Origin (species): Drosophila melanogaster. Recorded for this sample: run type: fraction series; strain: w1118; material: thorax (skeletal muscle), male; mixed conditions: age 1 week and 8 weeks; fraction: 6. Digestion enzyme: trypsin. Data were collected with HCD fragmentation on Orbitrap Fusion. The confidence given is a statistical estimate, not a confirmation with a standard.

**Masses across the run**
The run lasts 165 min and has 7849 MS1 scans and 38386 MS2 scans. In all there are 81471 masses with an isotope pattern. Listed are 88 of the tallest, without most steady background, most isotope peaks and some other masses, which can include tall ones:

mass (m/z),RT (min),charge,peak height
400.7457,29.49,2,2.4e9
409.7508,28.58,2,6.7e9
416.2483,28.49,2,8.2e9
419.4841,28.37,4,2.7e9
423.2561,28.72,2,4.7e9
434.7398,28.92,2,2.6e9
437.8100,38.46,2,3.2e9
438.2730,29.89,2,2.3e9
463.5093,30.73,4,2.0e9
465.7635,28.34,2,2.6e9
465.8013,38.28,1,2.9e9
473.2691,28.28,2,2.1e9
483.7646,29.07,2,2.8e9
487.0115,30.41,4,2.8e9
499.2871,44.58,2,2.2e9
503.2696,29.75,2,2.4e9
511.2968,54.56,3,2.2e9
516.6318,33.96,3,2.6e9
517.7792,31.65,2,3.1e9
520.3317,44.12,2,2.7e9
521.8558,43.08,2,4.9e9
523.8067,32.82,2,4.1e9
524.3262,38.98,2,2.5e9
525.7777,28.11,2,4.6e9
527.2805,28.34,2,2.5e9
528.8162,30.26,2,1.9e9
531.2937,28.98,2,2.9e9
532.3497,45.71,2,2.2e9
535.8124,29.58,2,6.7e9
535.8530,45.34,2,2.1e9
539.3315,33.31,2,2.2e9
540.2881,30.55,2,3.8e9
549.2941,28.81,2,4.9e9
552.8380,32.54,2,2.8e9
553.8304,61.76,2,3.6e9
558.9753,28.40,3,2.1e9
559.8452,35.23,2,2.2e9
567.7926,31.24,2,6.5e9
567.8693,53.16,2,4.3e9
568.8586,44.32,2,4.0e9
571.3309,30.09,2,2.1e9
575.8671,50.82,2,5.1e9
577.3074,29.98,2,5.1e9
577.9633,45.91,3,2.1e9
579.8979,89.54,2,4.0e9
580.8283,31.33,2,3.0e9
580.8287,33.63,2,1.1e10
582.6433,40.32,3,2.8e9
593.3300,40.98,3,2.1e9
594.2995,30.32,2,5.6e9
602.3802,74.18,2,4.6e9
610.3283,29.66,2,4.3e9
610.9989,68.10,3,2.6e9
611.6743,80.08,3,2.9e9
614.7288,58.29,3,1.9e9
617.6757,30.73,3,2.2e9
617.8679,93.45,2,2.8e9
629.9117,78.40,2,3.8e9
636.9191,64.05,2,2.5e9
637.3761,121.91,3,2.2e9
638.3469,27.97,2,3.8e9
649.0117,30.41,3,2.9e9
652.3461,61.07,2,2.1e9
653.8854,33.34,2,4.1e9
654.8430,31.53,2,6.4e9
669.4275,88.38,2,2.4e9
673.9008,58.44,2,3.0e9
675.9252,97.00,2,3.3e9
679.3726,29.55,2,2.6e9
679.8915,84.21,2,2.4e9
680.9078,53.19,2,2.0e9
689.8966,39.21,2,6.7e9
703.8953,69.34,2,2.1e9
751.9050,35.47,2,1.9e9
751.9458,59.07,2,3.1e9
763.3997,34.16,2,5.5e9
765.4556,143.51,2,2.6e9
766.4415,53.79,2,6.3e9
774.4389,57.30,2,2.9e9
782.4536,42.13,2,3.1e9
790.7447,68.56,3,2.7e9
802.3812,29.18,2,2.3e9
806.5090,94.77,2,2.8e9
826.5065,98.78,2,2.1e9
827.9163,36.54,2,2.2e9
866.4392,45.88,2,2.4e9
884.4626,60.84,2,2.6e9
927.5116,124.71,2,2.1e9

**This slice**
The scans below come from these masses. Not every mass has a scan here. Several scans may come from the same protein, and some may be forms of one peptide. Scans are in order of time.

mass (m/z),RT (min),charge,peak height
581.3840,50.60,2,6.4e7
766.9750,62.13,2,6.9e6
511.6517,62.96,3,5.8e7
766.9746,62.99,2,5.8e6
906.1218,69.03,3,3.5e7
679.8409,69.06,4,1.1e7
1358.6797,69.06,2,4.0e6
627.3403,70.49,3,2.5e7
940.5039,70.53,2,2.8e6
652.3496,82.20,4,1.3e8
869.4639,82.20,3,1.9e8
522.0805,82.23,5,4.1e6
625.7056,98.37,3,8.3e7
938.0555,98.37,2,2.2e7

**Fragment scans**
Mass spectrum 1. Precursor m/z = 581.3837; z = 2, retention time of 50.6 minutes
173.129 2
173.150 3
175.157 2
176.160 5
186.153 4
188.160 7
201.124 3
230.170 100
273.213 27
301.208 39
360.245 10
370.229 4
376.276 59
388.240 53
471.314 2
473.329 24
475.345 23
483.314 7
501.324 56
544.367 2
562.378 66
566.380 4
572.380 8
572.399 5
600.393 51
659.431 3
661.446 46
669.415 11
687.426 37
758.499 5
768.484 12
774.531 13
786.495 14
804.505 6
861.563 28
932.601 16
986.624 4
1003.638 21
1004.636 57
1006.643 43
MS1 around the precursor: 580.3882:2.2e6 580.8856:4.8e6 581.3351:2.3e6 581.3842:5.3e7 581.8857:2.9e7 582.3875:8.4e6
Marked peaks:
376.28,y(1) +K[TMT6plex]
475.35,y(2) +V
562.38,y(3) +S
661.45,y(4) +V
774.53,y(5) +I
861.56,y(6) +S
301.21,b(1) +[TMT6plex]-A
388.24,b(2) +S
501.32,b(3) +I
600.39,b(4) +V
687.43,b(5) +S
786.50,b(6) +V
544.37,y(3)-H2O
370.23,b(2)-H2O
483.31,b(3)-H2O
669.42,b(5)-H2O
768.48,b(6)-H2O
273.21,a(1)
360.25,a(2)
473.33,a(3)
572.40,a(4)
659.43,a(5)
758.50,a(6)
572.38,parent-H2O++
173.13,int(SI-CO)
201.12,int(SI)
230.17,tag ion
Interpretation: [TMT6plex]-ASIVSVK[TMT6plex] (confidence 99%)
Protein: Bent, isoform F (bt, D1YSG0)

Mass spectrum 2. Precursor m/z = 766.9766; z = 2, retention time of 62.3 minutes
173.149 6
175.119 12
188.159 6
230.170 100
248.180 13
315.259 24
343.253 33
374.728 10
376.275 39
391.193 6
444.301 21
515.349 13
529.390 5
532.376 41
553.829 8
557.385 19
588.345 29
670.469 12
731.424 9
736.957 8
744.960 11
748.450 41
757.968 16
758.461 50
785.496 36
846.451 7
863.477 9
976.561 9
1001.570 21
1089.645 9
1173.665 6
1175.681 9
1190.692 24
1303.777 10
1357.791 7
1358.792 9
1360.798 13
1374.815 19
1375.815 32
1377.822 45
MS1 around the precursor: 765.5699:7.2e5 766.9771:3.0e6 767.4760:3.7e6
Marked peaks:
376.28,y(1) +K[TMT6plex]
532.38,y(2) +R
748.45,y(4) +TD
374.73,y(4)++
863.48,y(5) +D
976.56,y(6) +L
1089.65,y(7) +L
1190.69,y(8) +T
343.25,b(1) +[TMT6plex]-L
444.30,b(2) +T
557.39,b(3) +L
670.47,b(4) +L
785.50,b(5) +D
1001.57,b(7) +TD
515.35,y(2)-NH3
731.42,y(4)-NH3
846.45,y(5)-NH3
1173.67,y(8)-NH3
315.26,a(1)
529.39,a(3)
757.97,parent-H2O++
758.46,parent-NH3++
230.17,tag ion
Interpretation: [TMT6plex]-LTLLDTDRK[TMT6plex] (confidence 99%)
Protein: Bent, isoform F (bt, D1YSG0)

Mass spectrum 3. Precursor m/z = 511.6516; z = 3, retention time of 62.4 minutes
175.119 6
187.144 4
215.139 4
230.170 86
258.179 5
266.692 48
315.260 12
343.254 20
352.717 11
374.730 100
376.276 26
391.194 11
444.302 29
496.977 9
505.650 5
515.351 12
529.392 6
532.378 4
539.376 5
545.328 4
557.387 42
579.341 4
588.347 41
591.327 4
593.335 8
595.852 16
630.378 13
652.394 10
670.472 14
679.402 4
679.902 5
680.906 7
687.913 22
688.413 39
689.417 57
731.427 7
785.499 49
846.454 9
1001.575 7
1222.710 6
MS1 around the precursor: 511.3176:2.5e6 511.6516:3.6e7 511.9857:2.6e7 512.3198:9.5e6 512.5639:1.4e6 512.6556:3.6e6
The same neutral mass as scan 2, in a different charge state and at about the same time. Recurring here: that scan's b(2), b(3), b(4), b(5), b(7), y(1), y(2) and y(4)++.
Marked peaks:
376.28,y(1) +K[TMT6plex]
532.38,y(2) +R
266.69,y(2)++
374.73,y(4)++ +TD
545.33,y(7)++ +LLD
595.85,y(8)++ +T
343.25,b(1) +[TMT6plex]-L
444.30,b(2) +T
557.39,b(3) +L
670.47,b(4) +L
785.50,b(5) +D
1001.58,b(7) +TD
579.34,b(8)++ +R
515.35,y(2)-NH3
258.18,y(2)-NH3++
630.38,y(3)-NH3
731.43,y(4)-NH3
846.45,y(5)-NH3
539.38,b(3)-H2O
315.26,a(1)
529.39,a(3)
505.65,parent-H2O+++
187.14,int(TL-CO)
215.14,int(TL)
230.17,tag ion
Interpretation: [TMT6plex]-LTLLDTDRK[TMT6plex] (confidence 99%)
Protein: Bent, isoform F (bt, D1YSG0)

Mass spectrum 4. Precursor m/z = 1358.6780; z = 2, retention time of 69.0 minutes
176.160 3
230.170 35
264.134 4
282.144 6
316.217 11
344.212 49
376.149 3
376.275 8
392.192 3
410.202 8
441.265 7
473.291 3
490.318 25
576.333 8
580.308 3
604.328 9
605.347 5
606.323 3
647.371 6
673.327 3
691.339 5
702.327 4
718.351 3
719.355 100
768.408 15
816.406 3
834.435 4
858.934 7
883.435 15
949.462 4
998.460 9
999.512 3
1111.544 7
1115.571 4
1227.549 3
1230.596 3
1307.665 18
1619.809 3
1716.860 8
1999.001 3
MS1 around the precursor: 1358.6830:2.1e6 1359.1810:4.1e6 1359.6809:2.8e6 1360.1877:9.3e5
Marked peaks:
376.28,y(1) +K[TMT6plex]
490.32,y(2) +N
605.35,y(3) +D
768.41,y(4) +Y
883.44,y(5) +D
998.46,y(6) +D
1111.54,y(7) +I
1307.67,y(9) +PV
1619.81,y(12) +PSQ
1716.86,y(13) +P
858.93,y(13)++
999.51,y(16)++ +PPS
344.21,b(1) +[TMT6plex]-N
441.27,b(2) +P
604.33,b(3) +Y
719.36,b(4) +D
816.41,b(5) +P
473.29,y(2)-NH3
702.33,b(4)-NH3
316.22,a(1)
576.33,a(3)
264.13,int(PPS-H2O)
282.14,int(PPS)
376.15,int(PYD)
410.20,int(PPSQ)
606.32,int(PPSQPV)
230.17,tag ion
Interpretation: [TMT6plex]-NPYDPPSPPSQPVIDDYDNK[TMT6plex] (confidence 99%)
Protein: Bent, isoform F (bt, D1YSG0)

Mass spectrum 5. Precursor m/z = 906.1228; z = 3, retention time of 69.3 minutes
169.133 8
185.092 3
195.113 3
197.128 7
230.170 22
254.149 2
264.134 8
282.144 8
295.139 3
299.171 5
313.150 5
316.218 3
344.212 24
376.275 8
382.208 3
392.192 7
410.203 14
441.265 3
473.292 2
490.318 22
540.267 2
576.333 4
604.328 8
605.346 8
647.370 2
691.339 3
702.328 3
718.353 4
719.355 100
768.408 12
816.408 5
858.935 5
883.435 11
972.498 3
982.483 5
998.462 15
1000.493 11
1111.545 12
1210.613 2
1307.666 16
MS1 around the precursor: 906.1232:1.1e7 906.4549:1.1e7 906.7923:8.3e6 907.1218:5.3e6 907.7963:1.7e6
Same neutral mass as scan 4, at another charge and at about the same time. Recurring here: scan 4's y(2), y(3), y(4), y(5), y(6), y(7), y(9) and y(13)++.
Marked peaks:
376.28,y(1) +K[TMT6plex]
490.32,y(2) +N
605.35,y(3) +D
768.41,y(4) +Y
883.44,y(5) +D
998.46,y(6) +D
1111.55,y(7) +I
1210.61,y(8) +V
1307.67,y(9) +P
858.94,y(13)++
344.21,b(1) +[TMT6plex]-N
441.27,b(2) +P
604.33,b(3) +Y
719.36,b(4) +D
816.41,b(5) +P
1000.49,b(7) +PS
473.29,y(2)-NH3
702.33,b(4)-NH3
982.48,b(7)-H2O
316.22,a(1)
576.33,a(3)
972.50,a(7)
169.13,int(PV-CO)
185.09,int(PS)
195.11,int(PP)
197.13,int(PV)
264.13,int(PPS-H2O)
282.14,int(PPS)
295.14,int(PSQ-H2O)
313.15,int(PSQ)
410.20,int(PPSQ)
540.27,int(PVIDD)
230.17,tag ion
Interpretation: [TMT6plex]-NPYDPPSPPSQPVIDDYDNK[TMT6plex] (confidence 99%)
Protein: Bent, isoform F (bt, D1YSG0)

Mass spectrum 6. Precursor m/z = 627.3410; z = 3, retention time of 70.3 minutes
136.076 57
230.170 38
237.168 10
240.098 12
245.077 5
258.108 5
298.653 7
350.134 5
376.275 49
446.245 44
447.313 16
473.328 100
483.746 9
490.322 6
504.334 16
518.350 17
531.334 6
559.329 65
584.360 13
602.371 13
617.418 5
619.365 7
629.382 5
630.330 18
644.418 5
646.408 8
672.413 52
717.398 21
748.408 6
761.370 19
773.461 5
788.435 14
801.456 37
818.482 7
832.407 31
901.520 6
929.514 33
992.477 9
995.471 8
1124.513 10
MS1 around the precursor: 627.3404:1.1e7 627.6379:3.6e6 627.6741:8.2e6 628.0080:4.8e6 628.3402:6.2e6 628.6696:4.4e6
Marked peaks:
376.28,y(1) +K[TMT6plex]
473.33,y(2) +P
237.17,y(2)++
602.37,y(3) +E
717.40,y(4) +D
788.44,y(5) +A
446.25,b(2) +[TMT6plex]-TD
559.33,b(3) +I
672.41,b(4) +I
801.46,b(5) +E
929.51,b(6) +Q
584.36,y(3)-H2O
531.33,a(3)
644.42,a(4)
773.46,a(5)
901.52,a(6)
240.10,int(EQ-H2O)
245.08,int(DE)
258.11,int(EQ)
350.13,int(YAD)
136.08,immonium Y
230.17,tag ion
Interpretation: [TMT6plex]-TDIIEQYADEPK[TMT6plex] (confidence 99%)
Protein: Bent, isoform F (bt, D1YSG0)
Likely co-fragmented peptide: [TMT6plex]-AEAEMAYELQAAK[TMT6plex] (3+), giving y(2) 447.31, y(3) 518.35, b(4) 630.33, y(4) 646.41, b(5) 761.37, b(6) 832.41, b(7) 995.47, b(8) 1124.51

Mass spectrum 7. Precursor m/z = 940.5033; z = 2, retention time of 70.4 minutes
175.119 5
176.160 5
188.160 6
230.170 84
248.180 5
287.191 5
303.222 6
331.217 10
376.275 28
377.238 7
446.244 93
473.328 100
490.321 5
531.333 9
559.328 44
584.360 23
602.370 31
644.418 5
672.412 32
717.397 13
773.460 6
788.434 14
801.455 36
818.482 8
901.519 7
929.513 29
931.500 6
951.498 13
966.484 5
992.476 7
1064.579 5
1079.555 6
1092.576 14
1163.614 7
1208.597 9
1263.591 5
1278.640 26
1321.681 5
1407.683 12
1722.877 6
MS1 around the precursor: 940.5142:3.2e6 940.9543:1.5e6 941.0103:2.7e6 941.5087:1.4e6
Same neutral mass as scan 6, in a different charge state and at about the same time. Recurring here: that scan's b(4), b(5), b(6), y(1), y(2), y(3), y(4) and y(5).
Marked peaks:
376.28,y(1) +K[TMT6plex]
473.33,y(2) +P
602.37,y(3) +E
717.40,y(4) +D
788.43,y(5) +A
951.50,y(6) +Y
1079.56,y(7) +Q
1208.60,y(8) +E
1321.68,y(9) +I
331.22,b(1) +[TMT6plex]-T
446.24,b(2) +D
559.33,b(3) +I
672.41,b(4) +I
801.46,b(5) +E
929.51,b(6) +Q
1092.58,b(7) +Y
1163.61,b(8) +A
1278.64,b(9) +D
1407.68,b(10) +E
584.36,y(3)-H2O
303.22,a(1)
531.33,a(3)
644.42,a(4)
773.46,a(5)
901.52,a(6)
1064.58,a(7)
931.50,parent-H2O++
230.17,tag ion
Interpretation: [TMT6plex]-TDIIEQYADEPK[TMT6plex] (confidence 99%)
Protein: Bent, isoform F (bt, D1YSG0)

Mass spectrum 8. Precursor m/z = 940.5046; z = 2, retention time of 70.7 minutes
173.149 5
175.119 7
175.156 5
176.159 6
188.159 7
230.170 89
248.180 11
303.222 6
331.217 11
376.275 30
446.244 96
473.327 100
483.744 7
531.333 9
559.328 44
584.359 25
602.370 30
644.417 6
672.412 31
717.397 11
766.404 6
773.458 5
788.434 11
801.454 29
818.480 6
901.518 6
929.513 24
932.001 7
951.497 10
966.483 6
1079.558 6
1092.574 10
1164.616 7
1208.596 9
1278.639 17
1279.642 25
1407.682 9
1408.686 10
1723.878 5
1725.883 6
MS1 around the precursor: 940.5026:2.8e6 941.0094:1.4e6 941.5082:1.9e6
Same precursor as scan 7 and at about the same time. Recurring here: scan 7's y(1), y(2), y(3), y(4), y(5), y(6), y(7) and y(8).
Marked peaks:
376.28,y(1) +K[TMT6plex]
473.33,y(2) +P
602.37,y(3) +E
717.40,y(4) +D
788.43,y(5) +A
951.50,y(6) +Y
1079.56,y(7) +Q
1208.60,y(8) +E
331.22,b(1) +[TMT6plex]-T
446.24,b(2) +D
559.33,b(3) +I
672.41,b(4) +I
801.45,b(5) +E
929.51,b(6) +Q
1092.57,b(7) +Y
1278.64,b(9) +AD
1407.68,b(10) +E
584.36,y(3)-H2O
303.22,a(1)
531.33,a(3)
644.42,a(4)
773.46,a(5)
901.52,a(6)
230.17,tag ion
1279.64,b(9) isotope
1408.69,b(10) isotope
Interpretation: [TMT6plex]-TDIIEQYADEPK[TMT6plex] (confidence 99%)
Protein: Bent, isoform F (bt, D1YSG0)

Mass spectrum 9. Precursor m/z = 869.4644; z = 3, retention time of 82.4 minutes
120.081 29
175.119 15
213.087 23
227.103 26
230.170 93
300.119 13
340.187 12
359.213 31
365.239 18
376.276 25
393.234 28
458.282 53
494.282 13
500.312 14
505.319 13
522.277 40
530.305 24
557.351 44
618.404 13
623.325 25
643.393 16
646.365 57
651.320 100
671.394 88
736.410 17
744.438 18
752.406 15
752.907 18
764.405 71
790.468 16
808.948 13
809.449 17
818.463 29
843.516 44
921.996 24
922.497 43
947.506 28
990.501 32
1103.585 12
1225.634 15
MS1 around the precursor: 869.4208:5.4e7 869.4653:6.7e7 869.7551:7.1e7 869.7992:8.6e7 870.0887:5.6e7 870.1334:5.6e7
Marked peaks:
376.28,y(1) +K[TMT6plex]
505.32,y(2) +E
618.40,y(3) +L
843.52,y(5) +PQ
500.31,y(6)++ +R
646.37,y(8)++ +YE
752.41,y(10)++ +PD
808.95,y(11)++ +I
922.00,y(13)++ +PE
393.23,b(1) +[TMT6plex]-Y
522.28,b(2) +E
651.32,b(3) +E
764.41,b(4) +L
990.50,b(6) +PE
1103.59,b(7) +I
365.24,a(1)
494.28,a(2)
623.33,a(3)
736.41,a(4)
213.09,int(PD)
227.10,int(PE)
340.19,int(ELP)
230.17,tag ion
752.91,y(10)++ isotope
809.45,y(11)++ isotope
922.50,y(13)++ isotope
Interpretation: [TMT6plex]-YEELPEIPDYERPQLEK[TMT6plex] (confidence 99%)
Protein: Bent, isoform F (bt, D1YSG0)

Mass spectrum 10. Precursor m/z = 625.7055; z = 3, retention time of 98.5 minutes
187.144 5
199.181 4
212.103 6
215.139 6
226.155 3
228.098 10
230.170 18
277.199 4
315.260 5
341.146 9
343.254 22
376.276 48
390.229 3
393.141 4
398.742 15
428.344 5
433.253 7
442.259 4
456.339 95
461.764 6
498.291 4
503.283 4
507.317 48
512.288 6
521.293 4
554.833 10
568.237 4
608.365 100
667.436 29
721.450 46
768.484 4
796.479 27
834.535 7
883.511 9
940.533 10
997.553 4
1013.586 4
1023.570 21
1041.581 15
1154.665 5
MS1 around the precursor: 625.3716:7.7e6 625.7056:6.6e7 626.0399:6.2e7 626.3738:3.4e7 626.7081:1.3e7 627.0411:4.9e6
Marked peaks:
376.28,y(1) +K[TMT6plex]
507.32,y(2) +M
608.37,y(3) +T
721.45,y(4) +I
834.54,y(5) +L
343.25,b(1) +[TMT6plex]-I
456.34,b(2) +I
667.44,b(4) +PN
796.48,b(5) +E
883.51,b(6) +S
940.53,b(7) +G
1041.58,b(8) +T
1154.67,b(9) +L
1023.57,b(8)-H2O
315.26,a(1)
428.34,a(2)
768.48,a(5)
1013.59,a(8)
187.14,int(TL-CO)
212.10,int(PN)
215.14,int(TL)
341.15,int(PNE)
230.17,tag ion
Interpretation: [TMT6plex]-IIPNESGTLITMK[TMT6plex] (confidence 99%)
Protein: Bent, isoform F (bt, D1YSG0)

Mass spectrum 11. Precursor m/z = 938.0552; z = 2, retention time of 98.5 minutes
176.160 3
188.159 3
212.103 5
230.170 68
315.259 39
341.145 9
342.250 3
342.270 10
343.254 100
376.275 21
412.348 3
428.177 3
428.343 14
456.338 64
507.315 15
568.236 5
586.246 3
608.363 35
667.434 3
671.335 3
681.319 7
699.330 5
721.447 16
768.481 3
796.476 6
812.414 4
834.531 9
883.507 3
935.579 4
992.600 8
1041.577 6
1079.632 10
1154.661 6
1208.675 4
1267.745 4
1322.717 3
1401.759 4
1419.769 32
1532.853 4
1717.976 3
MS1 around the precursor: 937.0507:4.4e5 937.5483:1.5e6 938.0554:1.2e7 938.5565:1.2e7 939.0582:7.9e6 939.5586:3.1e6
The same neutral mass as scan 10, at another charge and at about the same time. Recurring here: scan 10's b(6), b(8), b(9), y(1), y(2), y(3), y(4) and y(5).
Marked peaks:
376.28,y(1) +K[TMT6plex]
507.32,y(2) +M
608.36,y(3) +T
721.45,y(4) +I
834.53,y(5) +L
935.58,y(6) +T
992.60,y(7) +G
1079.63,y(8) +S
1208.68,y(9) +E
1322.72,y(10) +N
1419.77,y(11) +P
1532.85,y(12) +I
343.25,b(1) +[TMT6plex]-I
456.34,b(2) +I
667.43,b(4) +PN
796.48,b(5) +E
883.51,b(6) +S
1041.58,b(8) +GT
1154.66,b(9) +L
1267.75,b(10) +I
1401.76,y(11)-H2O
315.26,a(1)
428.34,a(2)
768.48,a(5)
212.10,int(PN)
341.15,int(PNE)
428.18,int(PNES)
586.25,int(PNESGT)
230.17,tag ion
Interpretation: [TMT6plex]-IIPNESGTLITMK[TMT6plex] (confidence 99%)
Protein: Bent, isoform F (bt, D1YSG0)

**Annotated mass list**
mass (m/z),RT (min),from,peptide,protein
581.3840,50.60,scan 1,[TMT6plex]-ASIVSVK[TMT6plex],"Bent, isoform F (D1YSG0)"
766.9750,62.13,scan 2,[TMT6plex]-LTLLDTDRK[TMT6plex],"Bent, isoform F (D1YSG0)"
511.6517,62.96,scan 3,[TMT6plex]-LTLLDTDRK[TMT6plex],"Bent, isoform F (D1YSG0)"
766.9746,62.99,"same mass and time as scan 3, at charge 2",[TMT6plex]-LTLLDTDRK[TMT6plex],"Bent, isoform F (D1YSG0)"
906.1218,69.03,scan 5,[TMT6plex]-NPYDPPSPPSQPVIDDYDNK[TMT6plex],"Bent, isoform F (D1YSG0)"
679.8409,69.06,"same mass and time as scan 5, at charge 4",[TMT6plex]-NPYDPPSPPSQPVIDDYDNK[TMT6plex],"Bent, isoform F (D1YSG0)"
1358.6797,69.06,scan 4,[TMT6plex]-NPYDPPSPPSQPVIDDYDNK[TMT6plex],"Bent, isoform F (D1YSG0)"
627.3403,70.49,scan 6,[TMT6plex]-TDIIEQYADEPK[TMT6plex],"Bent, isoform F (D1YSG0)"
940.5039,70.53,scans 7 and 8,[TMT6plex]-TDIIEQYADEPK[TMT6plex],"Bent, isoform F (D1YSG0)"
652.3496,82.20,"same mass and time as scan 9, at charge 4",[TMT6plex]-YEELPEIPDYERPQLEK[TMT6plex],"Bent, isoform F (D1YSG0)"
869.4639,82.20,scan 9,[TMT6plex]-YEELPEIPDYERPQLEK[TMT6plex],"Bent, isoform F (D1YSG0)"
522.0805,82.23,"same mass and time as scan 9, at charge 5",[TMT6plex]-YEELPEIPDYERPQLEK[TMT6plex],"Bent, isoform F (D1YSG0)"
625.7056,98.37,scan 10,[TMT6plex]-IIPNESGTLITMK[TMT6plex],"Bent, isoform F (D1YSG0)"
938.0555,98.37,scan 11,[TMT6plex]-IIPNESGTLITMK[TMT6plex],"Bent, isoform F (D1YSG0)"

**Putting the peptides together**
- Scans 1, 2, 3, 4, 5, 6, 7, 8, 9, 10 and 11: 6 peptides of Bent, isoform F (bt, D1YSG0). These scans cover residues 446-458, 994-1000, 1130-1146, 1192-1203, 2496-2515 and 3260-3268 of its 8933 residues.